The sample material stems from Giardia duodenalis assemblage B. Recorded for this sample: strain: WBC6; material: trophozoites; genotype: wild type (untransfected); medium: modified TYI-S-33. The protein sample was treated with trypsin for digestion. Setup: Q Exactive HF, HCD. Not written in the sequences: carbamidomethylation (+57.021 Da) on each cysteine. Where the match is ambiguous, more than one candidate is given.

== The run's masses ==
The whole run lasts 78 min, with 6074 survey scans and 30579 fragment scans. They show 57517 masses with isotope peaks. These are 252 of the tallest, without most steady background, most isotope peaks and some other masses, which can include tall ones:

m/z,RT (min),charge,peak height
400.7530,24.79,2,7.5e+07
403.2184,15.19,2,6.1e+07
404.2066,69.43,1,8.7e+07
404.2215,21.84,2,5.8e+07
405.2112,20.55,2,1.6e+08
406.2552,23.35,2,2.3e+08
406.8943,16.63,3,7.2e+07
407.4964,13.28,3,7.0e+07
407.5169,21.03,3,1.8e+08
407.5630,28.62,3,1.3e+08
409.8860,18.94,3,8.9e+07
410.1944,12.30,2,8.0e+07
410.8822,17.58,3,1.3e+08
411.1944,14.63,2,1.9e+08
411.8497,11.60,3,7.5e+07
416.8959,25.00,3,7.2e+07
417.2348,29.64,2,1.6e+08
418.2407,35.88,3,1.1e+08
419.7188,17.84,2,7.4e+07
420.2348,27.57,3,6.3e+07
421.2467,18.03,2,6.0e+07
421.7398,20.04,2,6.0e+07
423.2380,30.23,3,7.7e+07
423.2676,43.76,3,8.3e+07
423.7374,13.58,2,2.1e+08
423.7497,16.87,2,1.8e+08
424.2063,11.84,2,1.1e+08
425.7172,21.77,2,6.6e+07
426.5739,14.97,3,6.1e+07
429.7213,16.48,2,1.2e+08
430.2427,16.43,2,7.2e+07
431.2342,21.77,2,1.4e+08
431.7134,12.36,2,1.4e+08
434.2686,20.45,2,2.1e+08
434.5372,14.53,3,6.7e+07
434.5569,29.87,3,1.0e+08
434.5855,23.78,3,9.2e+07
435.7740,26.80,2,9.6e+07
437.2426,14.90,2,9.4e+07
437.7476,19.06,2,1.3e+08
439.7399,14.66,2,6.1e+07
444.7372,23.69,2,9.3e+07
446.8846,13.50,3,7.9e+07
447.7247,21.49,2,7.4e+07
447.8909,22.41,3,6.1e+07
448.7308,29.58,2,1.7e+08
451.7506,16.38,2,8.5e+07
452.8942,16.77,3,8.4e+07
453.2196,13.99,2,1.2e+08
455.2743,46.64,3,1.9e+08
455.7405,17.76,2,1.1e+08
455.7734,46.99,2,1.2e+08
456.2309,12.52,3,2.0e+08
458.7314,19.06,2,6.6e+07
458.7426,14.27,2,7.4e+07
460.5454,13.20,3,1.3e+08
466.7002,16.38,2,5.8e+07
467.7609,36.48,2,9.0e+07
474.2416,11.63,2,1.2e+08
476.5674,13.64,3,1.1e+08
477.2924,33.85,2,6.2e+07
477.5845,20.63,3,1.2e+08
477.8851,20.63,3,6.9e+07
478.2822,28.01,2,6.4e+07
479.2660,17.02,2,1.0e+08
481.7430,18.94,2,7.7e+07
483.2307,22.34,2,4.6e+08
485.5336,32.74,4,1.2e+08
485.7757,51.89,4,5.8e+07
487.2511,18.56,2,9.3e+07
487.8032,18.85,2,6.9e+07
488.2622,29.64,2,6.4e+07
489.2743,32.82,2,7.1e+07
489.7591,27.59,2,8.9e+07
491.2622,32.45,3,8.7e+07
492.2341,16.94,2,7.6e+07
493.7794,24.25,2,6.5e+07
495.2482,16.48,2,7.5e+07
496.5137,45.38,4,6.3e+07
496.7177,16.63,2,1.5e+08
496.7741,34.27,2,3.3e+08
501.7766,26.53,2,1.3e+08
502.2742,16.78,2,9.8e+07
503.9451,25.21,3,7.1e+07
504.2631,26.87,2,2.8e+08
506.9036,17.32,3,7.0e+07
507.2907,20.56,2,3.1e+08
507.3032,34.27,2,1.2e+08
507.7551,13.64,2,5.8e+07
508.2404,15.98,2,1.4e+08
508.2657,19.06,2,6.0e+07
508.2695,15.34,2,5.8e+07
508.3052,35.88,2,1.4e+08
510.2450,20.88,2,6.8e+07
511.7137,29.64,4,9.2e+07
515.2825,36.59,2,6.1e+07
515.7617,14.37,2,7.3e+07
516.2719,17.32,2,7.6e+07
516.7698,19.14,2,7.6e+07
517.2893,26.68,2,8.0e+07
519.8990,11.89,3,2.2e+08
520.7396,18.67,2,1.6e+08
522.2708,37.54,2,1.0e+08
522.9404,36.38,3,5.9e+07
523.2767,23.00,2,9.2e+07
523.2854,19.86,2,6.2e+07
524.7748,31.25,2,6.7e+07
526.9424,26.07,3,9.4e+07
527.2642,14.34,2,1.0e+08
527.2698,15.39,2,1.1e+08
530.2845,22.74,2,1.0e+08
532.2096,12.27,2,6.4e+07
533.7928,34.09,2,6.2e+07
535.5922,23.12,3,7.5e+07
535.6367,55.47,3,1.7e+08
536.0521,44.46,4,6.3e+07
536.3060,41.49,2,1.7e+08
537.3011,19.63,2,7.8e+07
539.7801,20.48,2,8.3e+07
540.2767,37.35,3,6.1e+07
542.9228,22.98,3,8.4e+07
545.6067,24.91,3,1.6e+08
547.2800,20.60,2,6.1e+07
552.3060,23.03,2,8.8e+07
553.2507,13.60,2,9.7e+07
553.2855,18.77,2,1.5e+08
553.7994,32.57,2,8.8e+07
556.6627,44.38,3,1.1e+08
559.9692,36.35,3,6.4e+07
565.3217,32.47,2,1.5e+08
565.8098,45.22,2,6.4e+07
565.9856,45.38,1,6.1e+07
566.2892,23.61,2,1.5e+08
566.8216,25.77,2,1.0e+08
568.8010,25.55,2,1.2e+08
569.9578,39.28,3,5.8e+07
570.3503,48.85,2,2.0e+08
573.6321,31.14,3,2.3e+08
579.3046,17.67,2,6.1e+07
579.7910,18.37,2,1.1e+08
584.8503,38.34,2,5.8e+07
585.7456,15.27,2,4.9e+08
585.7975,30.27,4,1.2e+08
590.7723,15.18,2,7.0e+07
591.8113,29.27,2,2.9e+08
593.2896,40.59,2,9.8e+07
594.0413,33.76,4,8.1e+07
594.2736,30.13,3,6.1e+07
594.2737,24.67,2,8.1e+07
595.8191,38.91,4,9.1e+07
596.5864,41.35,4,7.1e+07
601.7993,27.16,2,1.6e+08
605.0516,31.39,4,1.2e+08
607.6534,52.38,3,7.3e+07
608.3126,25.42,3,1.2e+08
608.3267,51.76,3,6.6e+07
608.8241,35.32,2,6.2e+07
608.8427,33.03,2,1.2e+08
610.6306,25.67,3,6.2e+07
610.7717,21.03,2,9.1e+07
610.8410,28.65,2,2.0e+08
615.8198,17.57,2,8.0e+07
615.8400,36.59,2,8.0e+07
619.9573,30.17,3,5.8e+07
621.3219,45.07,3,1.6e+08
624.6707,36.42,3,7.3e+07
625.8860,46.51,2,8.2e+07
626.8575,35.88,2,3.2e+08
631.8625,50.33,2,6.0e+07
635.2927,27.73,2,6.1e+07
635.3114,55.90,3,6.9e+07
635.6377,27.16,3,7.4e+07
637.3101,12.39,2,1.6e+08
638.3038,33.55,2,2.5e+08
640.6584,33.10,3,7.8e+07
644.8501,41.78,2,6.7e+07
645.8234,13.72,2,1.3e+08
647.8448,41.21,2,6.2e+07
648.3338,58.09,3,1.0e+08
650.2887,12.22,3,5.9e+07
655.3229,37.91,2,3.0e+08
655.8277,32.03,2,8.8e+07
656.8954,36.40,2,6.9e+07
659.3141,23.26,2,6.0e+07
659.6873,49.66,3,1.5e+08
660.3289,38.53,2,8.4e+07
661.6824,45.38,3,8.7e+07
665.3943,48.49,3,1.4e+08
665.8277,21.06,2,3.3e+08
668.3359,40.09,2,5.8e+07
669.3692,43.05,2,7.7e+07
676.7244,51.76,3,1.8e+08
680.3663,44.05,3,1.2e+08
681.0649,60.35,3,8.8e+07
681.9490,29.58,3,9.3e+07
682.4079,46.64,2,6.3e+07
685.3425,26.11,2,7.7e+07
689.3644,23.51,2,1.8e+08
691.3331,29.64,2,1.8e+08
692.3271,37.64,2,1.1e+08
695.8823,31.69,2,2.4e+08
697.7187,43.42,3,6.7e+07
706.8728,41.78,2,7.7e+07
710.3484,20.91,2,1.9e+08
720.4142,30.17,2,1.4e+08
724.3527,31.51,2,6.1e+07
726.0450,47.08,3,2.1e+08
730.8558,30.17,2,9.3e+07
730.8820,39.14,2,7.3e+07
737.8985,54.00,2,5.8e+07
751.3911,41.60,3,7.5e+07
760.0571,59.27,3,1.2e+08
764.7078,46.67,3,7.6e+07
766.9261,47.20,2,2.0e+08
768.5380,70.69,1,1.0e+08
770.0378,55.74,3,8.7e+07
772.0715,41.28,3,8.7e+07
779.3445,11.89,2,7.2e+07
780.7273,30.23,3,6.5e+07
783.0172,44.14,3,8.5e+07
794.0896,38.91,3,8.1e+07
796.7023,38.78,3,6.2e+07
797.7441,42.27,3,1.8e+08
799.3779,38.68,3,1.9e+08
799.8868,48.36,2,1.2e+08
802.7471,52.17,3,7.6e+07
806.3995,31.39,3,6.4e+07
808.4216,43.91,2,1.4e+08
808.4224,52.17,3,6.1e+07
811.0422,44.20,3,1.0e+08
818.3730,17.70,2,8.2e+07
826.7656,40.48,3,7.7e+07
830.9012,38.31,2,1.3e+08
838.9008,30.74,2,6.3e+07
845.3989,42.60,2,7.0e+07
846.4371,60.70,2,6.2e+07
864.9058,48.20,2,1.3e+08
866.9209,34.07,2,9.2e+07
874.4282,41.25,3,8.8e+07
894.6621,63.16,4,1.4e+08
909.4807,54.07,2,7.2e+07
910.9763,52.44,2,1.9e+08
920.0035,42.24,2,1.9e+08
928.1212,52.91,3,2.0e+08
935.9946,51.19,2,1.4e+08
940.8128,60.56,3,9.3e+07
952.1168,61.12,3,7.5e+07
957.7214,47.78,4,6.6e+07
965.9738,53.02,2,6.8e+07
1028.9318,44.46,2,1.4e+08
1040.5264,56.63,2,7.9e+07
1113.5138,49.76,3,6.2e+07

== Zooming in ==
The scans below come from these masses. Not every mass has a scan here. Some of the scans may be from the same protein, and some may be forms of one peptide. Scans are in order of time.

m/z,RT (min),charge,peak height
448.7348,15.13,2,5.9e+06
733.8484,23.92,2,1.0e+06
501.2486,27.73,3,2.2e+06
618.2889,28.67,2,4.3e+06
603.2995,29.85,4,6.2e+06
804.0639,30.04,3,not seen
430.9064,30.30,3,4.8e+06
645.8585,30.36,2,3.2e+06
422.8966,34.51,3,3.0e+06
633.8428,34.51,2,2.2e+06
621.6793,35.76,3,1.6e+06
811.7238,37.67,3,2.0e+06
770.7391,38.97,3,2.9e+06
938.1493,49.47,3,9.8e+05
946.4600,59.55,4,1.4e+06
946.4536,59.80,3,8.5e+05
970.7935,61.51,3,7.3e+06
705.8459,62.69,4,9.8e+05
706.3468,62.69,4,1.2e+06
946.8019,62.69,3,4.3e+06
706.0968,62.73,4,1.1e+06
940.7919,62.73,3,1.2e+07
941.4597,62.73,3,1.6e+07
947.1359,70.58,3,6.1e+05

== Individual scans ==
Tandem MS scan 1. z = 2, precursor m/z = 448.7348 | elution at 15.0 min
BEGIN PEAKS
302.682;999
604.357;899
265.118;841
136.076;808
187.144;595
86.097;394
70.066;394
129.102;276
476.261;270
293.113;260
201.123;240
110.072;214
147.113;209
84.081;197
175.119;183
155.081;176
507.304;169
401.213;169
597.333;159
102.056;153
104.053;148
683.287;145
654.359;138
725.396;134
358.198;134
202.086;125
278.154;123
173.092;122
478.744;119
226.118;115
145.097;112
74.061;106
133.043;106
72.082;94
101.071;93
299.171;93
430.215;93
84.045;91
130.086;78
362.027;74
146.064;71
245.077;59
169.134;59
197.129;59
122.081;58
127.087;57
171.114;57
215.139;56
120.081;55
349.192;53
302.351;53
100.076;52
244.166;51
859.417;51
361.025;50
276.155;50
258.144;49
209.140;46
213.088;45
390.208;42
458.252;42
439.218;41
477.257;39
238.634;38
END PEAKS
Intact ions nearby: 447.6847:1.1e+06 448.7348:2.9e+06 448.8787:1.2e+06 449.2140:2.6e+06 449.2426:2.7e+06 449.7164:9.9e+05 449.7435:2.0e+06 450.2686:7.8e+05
Peak labels: nothing assigned
Potential peptides: no peptide assigned

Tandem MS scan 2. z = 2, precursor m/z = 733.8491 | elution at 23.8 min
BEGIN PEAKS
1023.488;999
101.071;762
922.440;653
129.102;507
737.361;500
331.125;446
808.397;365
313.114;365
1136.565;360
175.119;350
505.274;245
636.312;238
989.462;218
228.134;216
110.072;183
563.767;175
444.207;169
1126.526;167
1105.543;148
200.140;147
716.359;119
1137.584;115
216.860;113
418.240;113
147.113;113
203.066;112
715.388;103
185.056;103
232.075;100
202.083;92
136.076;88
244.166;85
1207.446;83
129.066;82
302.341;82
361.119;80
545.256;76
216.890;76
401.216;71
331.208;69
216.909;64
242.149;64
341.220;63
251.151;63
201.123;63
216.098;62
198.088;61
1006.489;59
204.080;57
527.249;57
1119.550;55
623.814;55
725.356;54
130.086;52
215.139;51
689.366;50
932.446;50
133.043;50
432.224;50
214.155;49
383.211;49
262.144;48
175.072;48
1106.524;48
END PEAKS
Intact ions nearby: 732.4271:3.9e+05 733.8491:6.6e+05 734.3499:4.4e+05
Peak labels:
- y1, 175.12
- y3, 331.21
- y4, 418.24
- y5, 505.27
- y6, 636.31
- y7, 737.36
- y8, 808.40
- y9, 922.44
- y10, 1023.49
- y11, 1136.57
- b2, 203.07
- b3, 331.13
- b4, 444.21
- b5, 545.26
- y4-NH3, 401.22
- y11-NH3, 1119.55
- y12-H2O^2, 623.81
- b2-H2O, 185.06
- b3-H2O, 313.11
- b5-H2O, 527.25
- a2, 175.07
- internal SQ-H2O, 198.09
- internal QL-CO, 214.16
- internal LT, 215.14
- internal SQ, 216.10
- internal QL, 242.15
- immonium Q, 101.07
Potential peptides: {"DSQLTNATMSSGVR": 0.99}
Apparently also in the isolation window: NIIHGSANLDDAAR [z=2] - b2 228.13, b3 341.22, y9 932.45, y10 989.46, y11 1126.53

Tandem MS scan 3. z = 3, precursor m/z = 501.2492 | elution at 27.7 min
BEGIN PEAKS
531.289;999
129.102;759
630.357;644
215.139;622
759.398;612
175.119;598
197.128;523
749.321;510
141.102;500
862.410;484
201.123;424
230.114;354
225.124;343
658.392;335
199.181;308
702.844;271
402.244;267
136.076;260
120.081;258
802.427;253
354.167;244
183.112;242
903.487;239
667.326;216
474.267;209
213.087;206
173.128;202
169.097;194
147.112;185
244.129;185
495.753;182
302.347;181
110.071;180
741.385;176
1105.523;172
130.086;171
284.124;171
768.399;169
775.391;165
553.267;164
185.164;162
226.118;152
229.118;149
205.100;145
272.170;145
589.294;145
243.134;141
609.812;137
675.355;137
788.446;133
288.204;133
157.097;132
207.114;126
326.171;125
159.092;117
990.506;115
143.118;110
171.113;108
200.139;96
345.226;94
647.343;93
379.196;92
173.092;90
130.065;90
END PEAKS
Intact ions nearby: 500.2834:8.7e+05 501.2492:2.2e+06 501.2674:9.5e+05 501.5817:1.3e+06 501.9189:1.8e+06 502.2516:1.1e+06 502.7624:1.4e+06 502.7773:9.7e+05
Peak labels:
- y1, 175.12
- y3, 345.23
- y4, 474.27
- y5, 589.29
- y6, 749.32
- y7, 862.41
- y8, 990.51
- y8^2, 495.75
- y9, 1105.52
- y9^2, 553.27
- y10^2, 609.81
- y11^2, 667.33
- y12^2, 702.84
- b2, 169.10
- b3, 284.12
- b4-H2O, 379.20
- a2, 141.10
Potential peptides: {"PADIDKLCDEAVR": 0.99}

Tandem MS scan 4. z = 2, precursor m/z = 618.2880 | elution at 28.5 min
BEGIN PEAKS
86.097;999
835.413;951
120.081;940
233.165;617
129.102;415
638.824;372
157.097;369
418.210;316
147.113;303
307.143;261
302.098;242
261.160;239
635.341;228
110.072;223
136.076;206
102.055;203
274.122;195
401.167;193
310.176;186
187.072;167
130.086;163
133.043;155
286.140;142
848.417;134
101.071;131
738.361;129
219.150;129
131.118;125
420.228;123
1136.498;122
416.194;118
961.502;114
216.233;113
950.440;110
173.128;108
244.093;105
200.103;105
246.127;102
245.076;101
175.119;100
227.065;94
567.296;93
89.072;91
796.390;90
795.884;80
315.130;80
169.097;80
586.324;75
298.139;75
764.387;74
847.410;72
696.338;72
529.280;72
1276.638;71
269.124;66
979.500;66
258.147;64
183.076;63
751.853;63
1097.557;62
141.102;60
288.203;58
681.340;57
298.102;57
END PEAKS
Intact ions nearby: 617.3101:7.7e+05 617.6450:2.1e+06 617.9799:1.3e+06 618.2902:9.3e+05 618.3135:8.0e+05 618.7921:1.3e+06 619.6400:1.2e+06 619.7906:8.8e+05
Peak labels:
- y1, 147.11
- y2, 307.14
- y3, 420.23
- y4, 567.30
- y5, 681.34
- y6, 738.36
- y7, 835.41
- y7^2, 418.21
- y8, 950.44
- y10, 1136.50
- b2, 157.10
- b3, 286.14
- b4, 401.17
- y1-NH3, 130.09
- a2, 129.10
- a3, 258.15
- internal GE, 187.07
- internal ED-H2O, 227.07
- internal FI-CO, 233.17
- internal ED, 245.08
- internal IC-CO, 246.13
- internal FI, 261.16
- internal PGN, 269.12
- internal IC, 274.12
- internal GED, 302.10
- internal PGNF, 416.19
- internal PGNFI, 529.28
- immonium L/I, 86.10
- immonium E, 102.06
- immonium F, 120.08
- immonium C(cam), 133.04
Potential peptides: {"VGEDPGNFICK": 0.99}

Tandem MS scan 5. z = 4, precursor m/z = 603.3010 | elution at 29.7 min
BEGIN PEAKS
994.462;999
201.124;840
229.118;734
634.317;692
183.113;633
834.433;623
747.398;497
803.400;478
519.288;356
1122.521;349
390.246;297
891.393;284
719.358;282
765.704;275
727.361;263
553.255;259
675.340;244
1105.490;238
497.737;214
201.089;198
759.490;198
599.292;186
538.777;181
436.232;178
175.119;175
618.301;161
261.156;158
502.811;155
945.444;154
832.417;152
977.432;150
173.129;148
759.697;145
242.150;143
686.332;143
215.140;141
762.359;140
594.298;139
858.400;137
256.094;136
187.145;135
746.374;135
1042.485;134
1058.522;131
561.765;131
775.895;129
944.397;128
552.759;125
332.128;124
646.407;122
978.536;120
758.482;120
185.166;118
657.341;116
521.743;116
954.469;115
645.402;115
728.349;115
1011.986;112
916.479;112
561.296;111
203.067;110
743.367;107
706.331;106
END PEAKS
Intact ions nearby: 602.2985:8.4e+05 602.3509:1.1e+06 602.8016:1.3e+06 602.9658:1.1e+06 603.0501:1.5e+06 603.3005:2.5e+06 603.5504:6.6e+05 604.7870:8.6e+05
Peak labels:
- y3, 390.25
- y4, 519.29
- y5, 634.32
- y6, 747.40
- y7, 834.43
- y8, 994.46
- y8^2, 497.74
- y9, 1122.52
- y9^2, 561.77
- y10^2, 618.30
- y12^2, 719.36
- y13^2, 775.90
- y16^2, 954.47
- y19^3, 727.36
- y20^3, 765.70
- b2, 229.12
- b8, 858.40
- b17^2, 945.44
- y8-NH3, 977.43
- y9-NH3, 1105.49
- y9-H2O^2, 552.76
- y9-NH3^2, 553.26
- a2, 201.12
- precursor^3, 803.40
- internal IT-CO, 187.15
- internal DS, 203.07
- internal IT, 215.14
- internal LQ, 242.15
Potential peptides: {"LDSANNDKITTLQCSLDESRK isolated at M+2": 0.95}

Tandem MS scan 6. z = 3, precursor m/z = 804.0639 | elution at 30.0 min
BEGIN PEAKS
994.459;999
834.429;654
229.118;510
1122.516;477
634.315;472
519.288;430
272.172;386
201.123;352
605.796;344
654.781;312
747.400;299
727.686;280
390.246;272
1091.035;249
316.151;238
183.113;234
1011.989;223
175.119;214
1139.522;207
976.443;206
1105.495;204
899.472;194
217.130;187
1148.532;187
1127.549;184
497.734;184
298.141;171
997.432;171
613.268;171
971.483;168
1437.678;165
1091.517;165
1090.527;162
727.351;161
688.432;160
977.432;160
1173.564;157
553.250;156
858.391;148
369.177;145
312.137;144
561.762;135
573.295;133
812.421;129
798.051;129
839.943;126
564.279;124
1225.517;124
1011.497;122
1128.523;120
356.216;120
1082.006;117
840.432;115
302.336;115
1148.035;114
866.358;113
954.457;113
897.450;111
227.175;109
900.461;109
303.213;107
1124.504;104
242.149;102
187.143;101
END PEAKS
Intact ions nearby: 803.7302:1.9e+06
Peak labels:
- y2, 303.21
- y3, 390.25
- y4, 519.29
- y5, 634.32
- y6, 747.40
- y7, 834.43
- y8, 994.46
- y8^2, 497.73
- y9, 1122.52
- y9^2, 561.76
- y14^2, 839.94
- y15^2, 897.45
- y17^2, 1011.50
- y19^2, 1090.53
- y20^2, 1148.04
- b2, 229.12
- b3, 316.15
- b8, 858.39
- b9, 971.48
- b11, 1173.56
- y8-H2O, 976.44
- y8-NH3, 977.43
- y9-NH3, 1105.50
- y9-NH3^2, 553.25
- y19-NH3^2, 1082.01
- y20-NH3^2, 1139.52
- b3-H2O, 298.14
- b4-H2O, 369.18
- b9-NH3, 954.46
- a2, 201.12
- internal LQ, 242.15
- y17^2 isotope, 1011.99
- y19^2 isotope, 1091.04
- y20^2 isotope, 1148.53
Potential peptides: {"LDSANNDKITTLQCSLDESRK isolated at M+2": 0.99}

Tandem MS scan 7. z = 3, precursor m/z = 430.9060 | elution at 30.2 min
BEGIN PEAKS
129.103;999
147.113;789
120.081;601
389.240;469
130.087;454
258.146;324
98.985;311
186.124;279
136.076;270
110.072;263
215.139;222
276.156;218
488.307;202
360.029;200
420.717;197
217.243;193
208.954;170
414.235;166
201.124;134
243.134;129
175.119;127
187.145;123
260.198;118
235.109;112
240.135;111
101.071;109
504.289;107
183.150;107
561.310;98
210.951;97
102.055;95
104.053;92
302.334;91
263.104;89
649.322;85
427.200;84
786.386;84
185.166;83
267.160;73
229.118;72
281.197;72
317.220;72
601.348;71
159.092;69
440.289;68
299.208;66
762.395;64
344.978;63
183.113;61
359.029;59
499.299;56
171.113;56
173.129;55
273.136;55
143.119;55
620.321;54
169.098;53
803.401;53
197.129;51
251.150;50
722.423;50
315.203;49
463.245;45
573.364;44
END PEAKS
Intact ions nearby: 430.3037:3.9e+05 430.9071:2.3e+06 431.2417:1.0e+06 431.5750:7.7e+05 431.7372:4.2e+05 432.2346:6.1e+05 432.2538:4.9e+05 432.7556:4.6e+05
Peak labels:
- y1, 147.11
- y2, 276.16
- y3, 389.24
- y4, 488.31
- b2, 186.12
- b3, 299.21
- b4, 414.24
- b5, 561.31
- b7, 803.40
- y1-H2O, 129.10
- y1-NH3, 130.09
- y2-H2O, 258.15
- b2-NH3, 169.10
- b3-H2O, 281.20
- b7-NH3, 786.39
- immonium Q, 101.07
- immonium E, 102.06
- immonium F, 120.08
Potential peptides: {"GKIDFNQVIEK": 0.99}

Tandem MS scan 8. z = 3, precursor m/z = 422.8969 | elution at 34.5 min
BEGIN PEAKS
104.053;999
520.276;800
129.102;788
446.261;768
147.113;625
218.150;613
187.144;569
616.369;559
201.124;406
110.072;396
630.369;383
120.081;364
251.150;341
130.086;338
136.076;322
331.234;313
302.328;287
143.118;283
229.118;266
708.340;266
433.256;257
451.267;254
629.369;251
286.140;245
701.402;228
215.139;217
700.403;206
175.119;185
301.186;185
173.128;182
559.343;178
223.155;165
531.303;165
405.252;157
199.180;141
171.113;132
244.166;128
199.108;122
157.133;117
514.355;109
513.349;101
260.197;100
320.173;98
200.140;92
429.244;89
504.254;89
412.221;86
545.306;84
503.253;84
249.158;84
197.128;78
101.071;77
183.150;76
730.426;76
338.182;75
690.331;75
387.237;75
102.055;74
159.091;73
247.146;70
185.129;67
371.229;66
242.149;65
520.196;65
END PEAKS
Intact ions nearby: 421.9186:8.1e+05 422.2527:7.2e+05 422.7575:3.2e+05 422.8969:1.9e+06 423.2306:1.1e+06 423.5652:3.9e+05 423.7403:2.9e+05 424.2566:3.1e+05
Peak labels:
- y1, 147.11
- y2, 218.15
- y3, 331.23
- y4, 446.26
- y5, 559.34
- y6, 616.37
- b3, 405.25
- b4, 520.28
- b6, 708.34
- y1-H2O, 129.10
- y1-NH3, 130.09
- y2-H2O, 200.14
- y2-NH3, 201.12
- b3-H2O, 387.24
- b4-NH3, 503.25
- b6-H2O, 690.33
- internal GL-CO, 143.12
- internal IA-CO, 157.13
- internal GL, 171.11
- internal IA, 185.13
- internal ID, 229.12
- internal GLD, 286.14
- immonium M, 104.05
- immonium Y, 136.08
Potential peptides: {"KYIDMGLDIAK": 0.99}
Apparently also in the isolation window: HISIIASLQGPK [z=3] - y2 244.17, b2 251.15, y3 301.19, b3 338.18, y4 429.24, b4 451.27, y7 700.40

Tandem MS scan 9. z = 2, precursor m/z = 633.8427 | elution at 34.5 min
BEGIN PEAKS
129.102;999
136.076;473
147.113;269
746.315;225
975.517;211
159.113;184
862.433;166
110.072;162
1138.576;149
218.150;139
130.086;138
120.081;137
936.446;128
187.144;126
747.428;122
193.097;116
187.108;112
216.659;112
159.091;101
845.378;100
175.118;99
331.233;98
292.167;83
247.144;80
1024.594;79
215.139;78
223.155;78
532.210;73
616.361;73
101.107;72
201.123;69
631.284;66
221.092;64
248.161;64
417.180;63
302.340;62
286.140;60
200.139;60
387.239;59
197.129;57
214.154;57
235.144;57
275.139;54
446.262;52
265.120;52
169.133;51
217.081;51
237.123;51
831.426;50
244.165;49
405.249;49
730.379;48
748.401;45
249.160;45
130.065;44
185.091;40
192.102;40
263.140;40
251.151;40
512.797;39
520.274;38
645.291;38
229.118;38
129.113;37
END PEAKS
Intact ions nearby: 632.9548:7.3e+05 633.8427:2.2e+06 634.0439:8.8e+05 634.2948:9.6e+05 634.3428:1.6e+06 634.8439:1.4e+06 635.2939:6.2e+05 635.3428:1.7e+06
The same neutral mass as scan 8, in a different charge state and at about the same time. Recurring here: scan 8's b3, b4, y1, y2, y3, y4 and y6.
Peak labels:
- y1, 147.11
- y2, 218.15
- y3, 331.23
- y4, 446.26
- y6, 616.36
- y8, 862.43
- y9, 975.52
- y10, 1138.58
- b2, 292.17
- b3, 405.25
- b4, 520.27
- b8, 936.45
- y1-H2O, 129.10
- y1-NH3, 130.09
- y2-H2O, 200.14
- y2-NH3, 201.12
- y7-NH3, 730.38
- b2-NH3, 275.14
- b3-H2O, 387.24
- a1, 101.11
- internal GLD, 286.14
- internal IDMG, 417.18
- immonium Y, 136.08
Potential peptides: {"KYIDMGLDIAK": 0.99}

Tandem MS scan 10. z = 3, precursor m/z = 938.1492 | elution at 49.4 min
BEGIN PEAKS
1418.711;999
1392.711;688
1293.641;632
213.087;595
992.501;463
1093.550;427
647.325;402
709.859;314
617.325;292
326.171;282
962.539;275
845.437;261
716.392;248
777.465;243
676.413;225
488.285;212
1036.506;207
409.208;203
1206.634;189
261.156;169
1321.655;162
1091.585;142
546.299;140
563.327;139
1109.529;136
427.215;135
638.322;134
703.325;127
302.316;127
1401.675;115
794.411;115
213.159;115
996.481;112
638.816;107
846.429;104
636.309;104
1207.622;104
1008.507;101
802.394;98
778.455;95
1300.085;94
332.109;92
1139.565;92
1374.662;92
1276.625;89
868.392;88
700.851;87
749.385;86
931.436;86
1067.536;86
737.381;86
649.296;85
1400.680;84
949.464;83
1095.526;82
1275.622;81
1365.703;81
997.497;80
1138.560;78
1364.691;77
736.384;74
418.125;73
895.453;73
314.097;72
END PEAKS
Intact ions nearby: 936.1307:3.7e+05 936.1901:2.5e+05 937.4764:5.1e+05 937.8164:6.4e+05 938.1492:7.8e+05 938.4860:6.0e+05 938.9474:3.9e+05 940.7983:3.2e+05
Peak labels:
- y2, 261.16
- y4, 488.29
- y5, 617.33
- y6, 716.39
- y7, 845.44
- y8, 992.50
- y9, 1093.55
- y10, 1206.63
- y11, 1321.66
- y12, 1418.71
- y12^2, 709.86
- b5, 563.33
- b6, 676.41
- b7, 777.47
- b9, 962.54
- b10, 1091.59
- b10^2, 546.30
- b12, 1293.64
- b12^2, 647.33
- b13, 1392.71
- y12-NH3, 1401.68
- y12-H2O^2, 700.85
- b12-NH3, 1276.63
- b12-H2O^2, 638.32
- b12-NH3^2, 638.82
- b14-H2O^2, 736.38
- internal PD, 213.09
- internal ESD-H2O, 314.10
- internal PDL, 326.17
- internal ESD, 332.11
- internal PDLT, 427.22
- internal PDLTFE, 703.33
Potential peptides: {"LALQHLTGQESDVPDLTFEVENLNK isolated at M+2": 0.99}

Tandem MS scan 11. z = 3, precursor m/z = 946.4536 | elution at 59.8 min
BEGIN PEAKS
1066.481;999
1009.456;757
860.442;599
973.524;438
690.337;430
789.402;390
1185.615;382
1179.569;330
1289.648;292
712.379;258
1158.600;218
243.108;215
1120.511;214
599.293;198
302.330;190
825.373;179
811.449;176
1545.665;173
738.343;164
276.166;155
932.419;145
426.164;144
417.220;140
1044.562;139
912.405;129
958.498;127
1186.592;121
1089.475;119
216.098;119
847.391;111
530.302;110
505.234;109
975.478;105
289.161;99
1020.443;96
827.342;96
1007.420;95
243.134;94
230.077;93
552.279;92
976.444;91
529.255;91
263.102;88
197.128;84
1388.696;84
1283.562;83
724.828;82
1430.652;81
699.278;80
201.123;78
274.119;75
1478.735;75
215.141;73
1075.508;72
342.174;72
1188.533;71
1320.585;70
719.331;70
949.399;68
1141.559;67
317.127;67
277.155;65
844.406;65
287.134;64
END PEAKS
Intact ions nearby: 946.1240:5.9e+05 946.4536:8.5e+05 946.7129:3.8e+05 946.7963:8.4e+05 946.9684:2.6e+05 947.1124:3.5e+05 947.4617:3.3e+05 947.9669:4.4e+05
Peak labels:
- y2, 289.16
- y3, 417.22
- y4, 530.30
- y5, 690.34
- y6, 789.40
- y7, 860.44
- y8, 973.52
- y9, 1044.56
- y10, 1158.60
- y11, 1289.65
- y12, 1388.70
- b9, 949.40
- b10, 1020.44
- b13, 1320.59
- y10-NH3, 1141.56
- b11-H2O, 1089.48
- b12-H2O, 1188.53
- b14-H2O, 1430.65
- internal GGQ, 243.11
- internal MNA, 317.13
- internal VNQ, 342.17
Potential peptides: {"VLGGQM[Oxidation]MSEASVNQVMNALAVCIQNR isolated at M+1": 0.50, "VLGGQMM[Oxidation]SEASVNQVMNALAVCIQNR isolated at M+1": 0.50}

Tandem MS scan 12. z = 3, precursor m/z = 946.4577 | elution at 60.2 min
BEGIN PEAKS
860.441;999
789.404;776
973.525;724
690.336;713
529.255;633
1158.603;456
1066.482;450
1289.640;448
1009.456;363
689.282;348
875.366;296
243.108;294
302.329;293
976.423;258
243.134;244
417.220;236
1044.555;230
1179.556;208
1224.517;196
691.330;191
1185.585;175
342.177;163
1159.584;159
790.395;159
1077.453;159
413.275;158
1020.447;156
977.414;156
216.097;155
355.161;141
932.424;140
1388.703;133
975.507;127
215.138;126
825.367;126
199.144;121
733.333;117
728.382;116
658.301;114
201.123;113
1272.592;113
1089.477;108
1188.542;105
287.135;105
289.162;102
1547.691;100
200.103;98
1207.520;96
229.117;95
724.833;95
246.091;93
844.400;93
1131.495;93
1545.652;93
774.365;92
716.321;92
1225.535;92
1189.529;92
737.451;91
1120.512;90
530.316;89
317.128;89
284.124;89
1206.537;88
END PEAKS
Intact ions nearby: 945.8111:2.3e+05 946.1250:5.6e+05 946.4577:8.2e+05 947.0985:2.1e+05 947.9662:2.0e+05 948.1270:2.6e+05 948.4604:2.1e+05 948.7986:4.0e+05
Peak labels:
- y2, 289.16
- y3, 417.22
- y5, 690.34
- y6, 789.40
- y7, 860.44
- y8, 973.53
- y9, 1044.56
- y10, 1158.60
- y11, 1289.64
- y12, 1388.70
- b7, 733.33
- b10, 1020.45
- b12, 1206.54
- b15, 1547.69
- b7-NH3, 716.32
- b11-H2O, 1089.48
- b12-H2O, 1188.54
- b12-NH3, 1189.53
- internal NQ, 243.11
- internal MN, 246.09
- internal GQM, 317.13
- internal VNQ, 342.18
Potential peptides: {"VLGGQMM[Oxidation]SEASVNQVMNALAVCIQNR isolated at M+1": 0.55, "VLGGQM[Oxidation]MSEASVNQVMNALAVCIQNR isolated at M+1": 0.45}

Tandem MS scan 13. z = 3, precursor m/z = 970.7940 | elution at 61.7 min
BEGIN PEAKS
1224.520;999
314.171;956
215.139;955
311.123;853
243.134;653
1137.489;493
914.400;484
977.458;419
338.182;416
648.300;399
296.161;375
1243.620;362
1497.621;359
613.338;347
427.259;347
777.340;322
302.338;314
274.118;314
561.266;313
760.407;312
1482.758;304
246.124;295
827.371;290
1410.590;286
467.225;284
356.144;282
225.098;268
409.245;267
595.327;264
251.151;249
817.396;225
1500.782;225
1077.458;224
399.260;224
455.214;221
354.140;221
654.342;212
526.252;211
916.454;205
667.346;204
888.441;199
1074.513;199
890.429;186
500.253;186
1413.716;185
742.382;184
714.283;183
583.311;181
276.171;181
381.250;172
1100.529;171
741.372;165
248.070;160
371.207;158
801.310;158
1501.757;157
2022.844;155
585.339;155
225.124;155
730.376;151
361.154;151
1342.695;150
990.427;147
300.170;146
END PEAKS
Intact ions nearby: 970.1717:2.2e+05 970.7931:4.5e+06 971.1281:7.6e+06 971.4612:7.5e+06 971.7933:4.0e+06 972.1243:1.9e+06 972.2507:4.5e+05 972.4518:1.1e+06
Peak labels:
- y2, 311.12
- y4, 561.27
- y5, 648.30
- y6, 777.34
- y7, 890.43
- y8, 977.46
- y9, 1137.49
- y10, 1224.52
- y11, 1410.59
- y12, 1497.62
- y17, 2022.84
- b2, 243.13
- b3, 314.17
- b4, 427.26
- b5, 613.34
- b6, 760.41
- b10, 1243.62
- b11, 1342.70
- b12, 1413.72
- b13, 1500.78
- b2-H2O, 225.12
- b3-H2O, 296.16
- b4-H2O, 409.25
- b5-H2O, 595.33
- b6-H2O, 742.38
- b13-H2O, 1482.76
- a2, 215.14
- a4, 399.26
- a5, 585.34
- internal SH, 225.10
- internal SW-CO, 246.12
- internal SC, 248.07
- internal HI, 251.15
- internal SW, 274.12
- internal FK, 276.17
- internal LW, 300.17
- internal SHI, 338.18
- internal ESH, 354.14
- internal PEE, 356.14
- internal SWS, 361.15
- internal ALW, 371.21
- internal PEEV, 455.21
- internal LESH, 467.23
- internal PEEVA, 526.25
Potential peptides: {"EIALWFKPEEVASWSCSLESHIYE": 0.99}

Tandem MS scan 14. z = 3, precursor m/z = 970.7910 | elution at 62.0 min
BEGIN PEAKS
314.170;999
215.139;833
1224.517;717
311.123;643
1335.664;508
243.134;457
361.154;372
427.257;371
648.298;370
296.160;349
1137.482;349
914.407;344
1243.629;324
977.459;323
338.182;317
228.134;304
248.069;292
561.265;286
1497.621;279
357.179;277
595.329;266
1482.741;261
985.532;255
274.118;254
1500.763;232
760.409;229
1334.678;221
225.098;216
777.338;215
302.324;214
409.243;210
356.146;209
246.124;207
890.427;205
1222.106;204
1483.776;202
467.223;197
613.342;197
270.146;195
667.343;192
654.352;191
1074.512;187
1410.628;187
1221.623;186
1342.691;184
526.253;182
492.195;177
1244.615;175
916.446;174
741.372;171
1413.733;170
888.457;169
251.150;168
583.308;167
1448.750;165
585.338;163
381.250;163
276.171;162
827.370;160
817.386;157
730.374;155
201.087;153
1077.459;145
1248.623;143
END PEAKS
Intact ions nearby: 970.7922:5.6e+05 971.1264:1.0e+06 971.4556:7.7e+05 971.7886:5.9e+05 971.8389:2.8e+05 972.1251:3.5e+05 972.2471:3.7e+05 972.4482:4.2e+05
Same precursor as scan 13 and at about the same time. The peaks in common include scan 13's y4, y5, y6, y7, y8, y9, y10 and y12.
Peak labels:
- y2, 311.12
- y4, 561.27
- y5, 648.30
- y6, 777.34
- y7, 890.43
- y8, 977.46
- y9, 1137.48
- y10, 1224.52
- y12, 1497.62
- b2, 243.13
- b3, 314.17
- b4, 427.26
- b5, 613.34
- b6, 760.41
- b8, 985.53
- b10, 1243.63
- b11, 1342.69
- b12, 1413.73
- b13, 1500.76
- b3-H2O, 296.16
- b4-H2O, 409.24
- b5-H2O, 595.33
- b13-H2O, 1482.74
- b13-NH3, 1483.78
- a2, 215.14
- a5, 585.34
- internal SH, 225.10
- internal SW-CO, 246.12
- internal SC, 248.07
- internal HI, 251.15
- internal SW, 274.12
- internal FK, 276.17
- internal SHI, 338.18
- internal PEE, 356.15
- internal CSL, 361.15
- internal LESH, 467.22
- internal PEEVA, 526.25
Potential peptides: {"EIALWFKPEEVASWSCSLESHIYE": 0.99}

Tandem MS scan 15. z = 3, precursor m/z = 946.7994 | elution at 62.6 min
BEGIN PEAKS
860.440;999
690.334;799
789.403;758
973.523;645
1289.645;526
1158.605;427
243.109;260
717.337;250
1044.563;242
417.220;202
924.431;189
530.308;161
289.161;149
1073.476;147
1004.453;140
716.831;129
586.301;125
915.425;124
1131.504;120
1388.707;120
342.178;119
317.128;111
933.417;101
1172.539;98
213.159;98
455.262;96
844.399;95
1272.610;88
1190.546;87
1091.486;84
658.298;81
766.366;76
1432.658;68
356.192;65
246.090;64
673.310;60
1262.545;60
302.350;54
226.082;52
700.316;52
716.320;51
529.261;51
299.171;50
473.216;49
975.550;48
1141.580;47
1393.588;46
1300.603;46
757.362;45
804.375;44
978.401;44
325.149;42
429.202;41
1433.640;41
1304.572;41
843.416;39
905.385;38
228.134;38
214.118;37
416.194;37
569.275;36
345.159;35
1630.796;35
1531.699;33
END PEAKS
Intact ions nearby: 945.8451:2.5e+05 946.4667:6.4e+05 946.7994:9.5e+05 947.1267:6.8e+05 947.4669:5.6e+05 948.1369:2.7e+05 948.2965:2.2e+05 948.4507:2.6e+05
Peak labels:
- y2, 289.16
- y3, 417.22
- y4, 530.31
- y5, 690.33
- y6, 789.40
- y7, 860.44
- y8, 973.52
- y9, 1044.56
- y10, 1158.61
- b2, 213.16
- b5, 455.26
- b6, 586.30
- b7, 717.34
- b8, 804.38
- b9, 933.42
- b10, 1004.45
- b11, 1091.49
- b12, 1190.55
- b14, 1432.66
- y5-NH3, 673.31
- y7-NH3, 843.42
- y10-NH3, 1141.58
- b6-NH3, 569.28
- b7-NH3, 700.32
- b11-H2O, 1073.48
- b12-H2O, 1172.54
- internal VN, 214.12
- internal QV, 228.13
- internal NQ, 243.11
- internal NAL, 299.17
- internal GQM, 317.13
- internal VNQ, 342.18
- internal IQN, 356.19
Potential peptides: {"VLGGQMMSEASVNQVM[Oxidation]NALAVCIQNR isolated at M+2": 0.90}

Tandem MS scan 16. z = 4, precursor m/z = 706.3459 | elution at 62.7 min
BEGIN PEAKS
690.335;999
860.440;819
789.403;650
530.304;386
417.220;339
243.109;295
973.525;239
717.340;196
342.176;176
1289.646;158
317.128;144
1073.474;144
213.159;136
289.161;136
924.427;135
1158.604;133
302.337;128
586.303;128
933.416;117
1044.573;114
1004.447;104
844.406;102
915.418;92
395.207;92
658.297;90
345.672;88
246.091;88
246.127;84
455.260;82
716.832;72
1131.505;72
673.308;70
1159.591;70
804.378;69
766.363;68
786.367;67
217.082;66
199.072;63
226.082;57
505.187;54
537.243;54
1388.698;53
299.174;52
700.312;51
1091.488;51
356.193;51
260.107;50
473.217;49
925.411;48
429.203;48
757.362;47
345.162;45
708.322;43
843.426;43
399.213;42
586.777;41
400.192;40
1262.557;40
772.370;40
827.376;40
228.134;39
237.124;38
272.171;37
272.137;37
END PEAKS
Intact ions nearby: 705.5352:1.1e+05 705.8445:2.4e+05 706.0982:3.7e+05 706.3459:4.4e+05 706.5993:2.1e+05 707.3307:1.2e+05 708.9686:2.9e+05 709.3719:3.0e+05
Peak labels:
- y2, 289.16
- y3, 417.22
- y4, 530.30
- y5, 690.34
- y5^2, 345.67
- y6, 789.40
- y6^2, 395.21
- y7, 860.44
- y8, 973.53
- y10, 1158.60
- y11, 1289.65
- b2, 213.16
- b5, 455.26
- b6, 586.30
- b7, 717.34
- b8, 804.38
- b9, 933.42
- b10, 1004.45
- b11, 1091.49
- y2-NH3, 272.14
- y3-H2O, 399.21
- y3-NH3, 400.19
- y5-NH3, 673.31
- y6-NH3, 772.37
- b7-NH3, 700.31
- b8-H2O, 786.37
- b11-H2O, 1073.47
- internal SE-H2O, 199.07
- internal SE, 217.08
- internal QV, 228.13
- internal NQ, 243.11
- internal MN, 246.09
- internal QM, 260.11
- internal NAL, 299.17
- internal GQM, 317.13
- internal VNQ, 342.18
- internal IQN, 356.19
- internal NQVM, 473.22
Potential peptides: {"VLGGQMMSEASVNQVMNALAVCIQNR isolated at M+2": 0.99}

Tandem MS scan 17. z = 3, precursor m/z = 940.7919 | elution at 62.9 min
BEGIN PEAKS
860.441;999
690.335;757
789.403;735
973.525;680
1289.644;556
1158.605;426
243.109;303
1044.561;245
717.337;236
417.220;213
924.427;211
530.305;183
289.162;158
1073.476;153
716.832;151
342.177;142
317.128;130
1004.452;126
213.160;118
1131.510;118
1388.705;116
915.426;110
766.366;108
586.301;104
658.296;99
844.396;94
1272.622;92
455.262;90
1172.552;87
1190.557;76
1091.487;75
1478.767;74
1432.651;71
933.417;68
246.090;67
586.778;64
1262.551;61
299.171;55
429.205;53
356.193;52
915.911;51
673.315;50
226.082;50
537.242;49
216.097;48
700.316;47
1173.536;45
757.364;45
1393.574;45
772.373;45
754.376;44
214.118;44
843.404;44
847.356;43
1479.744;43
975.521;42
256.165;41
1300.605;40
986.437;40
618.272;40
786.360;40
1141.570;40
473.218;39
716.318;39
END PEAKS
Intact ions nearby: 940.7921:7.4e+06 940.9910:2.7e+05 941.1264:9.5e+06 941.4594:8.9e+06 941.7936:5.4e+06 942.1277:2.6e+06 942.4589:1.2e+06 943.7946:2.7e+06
Peak labels:
- y2, 289.16
- y3, 417.22
- y4, 530.31
- y5, 690.34
- y6, 789.40
- y7, 860.44
- y8, 973.53
- y9, 1044.56
- y10, 1158.61
- y11, 1289.64
- y12, 1388.71
- b2, 213.16
- b5, 455.26
- b6, 586.30
- b7, 717.34
- b9, 933.42
- b10, 1004.45
- b11, 1091.49
- b12, 1190.56
- b14, 1432.65
- y5-NH3, 673.32
- y6-NH3, 772.37
- y10-NH3, 1141.57
- y11-NH3, 1272.62
- b7-NH3, 700.32
- b8-H2O, 786.36
- b10-H2O, 986.44
- b11-H2O, 1073.48
- b12-H2O, 1172.55
- b12-NH3, 1173.54
- internal VN, 214.12
- internal NQ, 243.11
- internal MN, 246.09
- internal ALA, 256.17
- internal NAL, 299.17
- internal GQM, 317.13
- internal VNQ, 342.18
- internal IQN, 356.19
- internal NQVM, 473.22
Potential peptides: {"VLGGQMMSEASVNQVMNALAVCIQNR": 0.99}

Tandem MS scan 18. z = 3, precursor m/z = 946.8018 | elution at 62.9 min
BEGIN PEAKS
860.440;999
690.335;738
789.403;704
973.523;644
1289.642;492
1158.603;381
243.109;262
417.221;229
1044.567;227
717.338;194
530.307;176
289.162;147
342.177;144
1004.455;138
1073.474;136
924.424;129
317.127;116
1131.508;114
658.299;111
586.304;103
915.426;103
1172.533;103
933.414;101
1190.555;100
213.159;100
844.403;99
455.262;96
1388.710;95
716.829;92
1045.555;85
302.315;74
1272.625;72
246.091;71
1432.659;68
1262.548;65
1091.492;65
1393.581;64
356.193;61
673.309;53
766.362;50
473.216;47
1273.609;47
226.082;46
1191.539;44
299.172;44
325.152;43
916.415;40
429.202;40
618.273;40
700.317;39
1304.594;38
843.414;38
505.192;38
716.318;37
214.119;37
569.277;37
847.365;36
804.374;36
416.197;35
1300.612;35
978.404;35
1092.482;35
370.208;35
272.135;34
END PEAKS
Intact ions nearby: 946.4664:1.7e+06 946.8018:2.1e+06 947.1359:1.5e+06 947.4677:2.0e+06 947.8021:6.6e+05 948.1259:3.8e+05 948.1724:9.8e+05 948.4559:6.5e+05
Peak labels:
- y2, 289.16
- y3, 417.22
- y4, 530.31
- y5, 690.34
- y6, 789.40
- y7, 860.44
- y8, 973.52
- y9, 1044.57
- y10, 1158.60
- b2, 213.16
- b5, 455.26
- b6, 586.30
- b7, 717.34
- b8, 804.37
- b9, 933.41
- b10, 1004.46
- b11, 1091.49
- b12, 1190.56
- b13, 1304.59
- b14, 1432.66
- y2-NH3, 272.14
- y5-NH3, 673.31
- y7-NH3, 843.41
- b6-NH3, 569.28
- b7-NH3, 700.32
- b11-H2O, 1073.47
- b12-H2O, 1172.53
- internal VN, 214.12
- internal NQ, 243.11
- internal NAL, 299.17
- internal GQM, 317.13
- internal VNQ, 342.18
- internal IQN, 356.19
- internal NALA, 370.21
Potential peptides: {"VLGGQMMSEASVNQVM[Oxidation]NALAVCIQNR isolated at M+2": 0.90}

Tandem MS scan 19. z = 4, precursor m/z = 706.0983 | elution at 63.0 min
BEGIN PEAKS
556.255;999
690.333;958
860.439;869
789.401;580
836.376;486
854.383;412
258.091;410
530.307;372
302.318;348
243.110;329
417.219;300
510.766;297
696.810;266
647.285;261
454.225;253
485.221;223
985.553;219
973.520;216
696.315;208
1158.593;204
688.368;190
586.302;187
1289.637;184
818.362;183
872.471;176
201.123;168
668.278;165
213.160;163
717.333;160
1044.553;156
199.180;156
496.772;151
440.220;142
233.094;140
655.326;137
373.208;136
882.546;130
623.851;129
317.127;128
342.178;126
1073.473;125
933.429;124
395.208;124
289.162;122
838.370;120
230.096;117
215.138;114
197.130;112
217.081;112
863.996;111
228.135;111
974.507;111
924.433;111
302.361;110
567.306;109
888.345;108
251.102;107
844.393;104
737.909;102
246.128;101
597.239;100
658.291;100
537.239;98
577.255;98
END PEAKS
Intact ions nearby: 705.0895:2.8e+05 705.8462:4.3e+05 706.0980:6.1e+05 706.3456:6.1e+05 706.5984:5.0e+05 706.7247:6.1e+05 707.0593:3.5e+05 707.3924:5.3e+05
Peak labels:
- y2, 289.16
- y3, 417.22
- y4, 530.31
- y5, 690.33
- y6, 789.40
- y6^2, 395.21
- y7, 860.44
- y8, 973.52
- y9, 1044.55
- y10, 1158.59
- y11, 1289.64
- b2, 213.16
- b6, 586.30
- b7, 717.33
- b9, 933.43
- b11-H2O, 1073.47
- internal LGG, 228.14
- internal GGQ, 243.11
- internal GQM, 317.13
- internal VNQ, 342.18
Potential peptides: {"VLGGQMMSEASVNQVMNALAVCIQNR isolated at M+1": 0.98}

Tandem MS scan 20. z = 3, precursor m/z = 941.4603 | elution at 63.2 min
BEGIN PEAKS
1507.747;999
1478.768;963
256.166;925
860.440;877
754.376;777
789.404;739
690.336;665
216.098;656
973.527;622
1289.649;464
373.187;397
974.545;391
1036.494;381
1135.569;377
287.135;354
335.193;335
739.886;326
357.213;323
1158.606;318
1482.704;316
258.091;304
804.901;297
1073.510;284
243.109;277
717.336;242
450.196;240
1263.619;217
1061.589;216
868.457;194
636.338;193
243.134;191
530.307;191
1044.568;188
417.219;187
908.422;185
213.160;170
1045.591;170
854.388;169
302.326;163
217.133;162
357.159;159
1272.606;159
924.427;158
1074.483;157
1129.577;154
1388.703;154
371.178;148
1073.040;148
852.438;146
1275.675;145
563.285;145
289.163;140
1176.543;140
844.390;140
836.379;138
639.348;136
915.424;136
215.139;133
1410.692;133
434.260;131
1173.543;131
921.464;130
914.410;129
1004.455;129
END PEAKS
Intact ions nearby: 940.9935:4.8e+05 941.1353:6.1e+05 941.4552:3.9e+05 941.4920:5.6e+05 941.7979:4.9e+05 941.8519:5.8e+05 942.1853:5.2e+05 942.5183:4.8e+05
Peak labels:
- y2, 289.16
- y3, 417.22
- y4, 530.31
- y5, 690.34
- y6, 789.40
- y7, 860.44
- y8, 973.53
- y9, 1044.57
- y10, 1158.61
- y11, 1289.65
- y12, 1388.70
- b2, 213.16
- b7, 717.34
- b10, 1004.46
- y11-NH3, 1272.61
- precursor^2, 1410.69
- internal GGQ, 243.11
- internal ALA, 256.17
Potential peptides: {"VLGGQMMSEASVNQVMNALAVCIQNR isolated at M+2": 0.98}

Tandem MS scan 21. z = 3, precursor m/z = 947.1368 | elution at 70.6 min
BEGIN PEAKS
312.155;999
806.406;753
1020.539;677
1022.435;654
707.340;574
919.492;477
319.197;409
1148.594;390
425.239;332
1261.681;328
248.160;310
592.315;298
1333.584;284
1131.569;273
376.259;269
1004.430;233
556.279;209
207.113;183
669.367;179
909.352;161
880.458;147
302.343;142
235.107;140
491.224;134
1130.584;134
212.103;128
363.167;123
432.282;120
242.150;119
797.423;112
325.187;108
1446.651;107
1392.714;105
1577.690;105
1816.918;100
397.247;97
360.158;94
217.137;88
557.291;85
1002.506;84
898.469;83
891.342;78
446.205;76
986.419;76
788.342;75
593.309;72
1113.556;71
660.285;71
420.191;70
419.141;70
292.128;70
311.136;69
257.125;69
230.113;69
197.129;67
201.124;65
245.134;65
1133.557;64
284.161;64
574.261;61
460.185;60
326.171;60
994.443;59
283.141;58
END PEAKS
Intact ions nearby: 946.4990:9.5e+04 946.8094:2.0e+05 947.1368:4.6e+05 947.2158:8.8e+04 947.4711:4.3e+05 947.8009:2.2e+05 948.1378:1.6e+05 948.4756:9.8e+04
Peak labels:
- y2, 248.16
- y3, 319.20
- y4, 432.28
- y5, 592.32
- y6, 707.34
- y7, 806.41
- y8, 919.49
- y9, 1020.54
- y10, 1148.59
- y11, 1261.68
- y12, 1392.71
- y16, 1816.92
- b2, 235.11
- b3, 363.17
- b4, 420.19
- b5, 491.22
- b9, 909.35
- b10, 1022.44
- b13, 1333.58
- b14, 1446.65
- b15, 1577.69
- y10-H2O, 1130.58
- y10-NH3, 1131.57
- b6-H2O, 574.26
- b9-H2O, 891.34
- b10-H2O, 1004.43
- a2, 207.11
- a10, 994.44
- internal PV, 197.13
- internal QT-H2O, 212.10
- internal LM-CO, 217.14
- internal QT, 230.11
- internal IQ, 242.15
- internal LM, 245.13
- internal QGA, 257.13
- internal YQ, 292.13
- internal PVD, 312.16
- internal DIP, 326.17
- internal DLM, 360.16
- internal TSDD, 419.14
- internal DIPV, 425.24
- internal CIAT, 446.21
- internal DCIA, 460.19
- internal PVDLM, 556.28
- internal PVDLMI, 669.37
Potential peptides: {"AYQGATSDDIPVDLMIQTLVDCIATK isolated at M+1": 0.99}

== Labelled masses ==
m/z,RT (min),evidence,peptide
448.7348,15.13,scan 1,no label
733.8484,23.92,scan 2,DSQLTNATMSSGVR
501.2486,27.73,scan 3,PADIDKLCDEAVR
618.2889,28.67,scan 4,VGEDPGNFICK
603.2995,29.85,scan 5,LDSANNDKITTLQCSLDESRK isolated at M+2
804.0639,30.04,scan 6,LDSANNDKITTLQCSLDESRK isolated at M+2
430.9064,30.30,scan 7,GKIDFNQVIEK
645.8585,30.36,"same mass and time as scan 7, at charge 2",GKIDFNQVIEK
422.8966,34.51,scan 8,KYIDMGLDIAK
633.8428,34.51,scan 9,KYIDMGLDIAK
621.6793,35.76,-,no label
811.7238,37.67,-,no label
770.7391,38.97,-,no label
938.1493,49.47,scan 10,LALQHLTGQESDVPDLTFEVENLNK isolated at M+2
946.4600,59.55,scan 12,VLGGQMM[Oxidation]SEASVNQVMNALAVCIQNR isolated at M+1 (site uncertain)
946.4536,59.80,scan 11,VLGGQM[Oxidation]MSEASVNQVMNALAVCIQNR isolated at M+1 (site uncertain)
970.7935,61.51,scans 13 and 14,EIALWFKPEEVASWSCSLESHIYE
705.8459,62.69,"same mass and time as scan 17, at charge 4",VLGGQMMSEASVNQVMNALAVCIQNR
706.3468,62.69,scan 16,VLGGQMMSEASVNQVMNALAVCIQNR isolated at M+2
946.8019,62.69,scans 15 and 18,VLGGQMMSEASVNQVM[Oxidation]NALAVCIQNR isolated at M+2
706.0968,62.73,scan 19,VLGGQMMSEASVNQVMNALAVCIQNR isolated at M+1
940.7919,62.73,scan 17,VLGGQMMSEASVNQVMNALAVCIQNR
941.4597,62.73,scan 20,VLGGQMMSEASVNQVMNALAVCIQNR isolated at M+2
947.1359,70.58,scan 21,AYQGATSDDIPVDLMIQTLVDCIATK isolated at M+1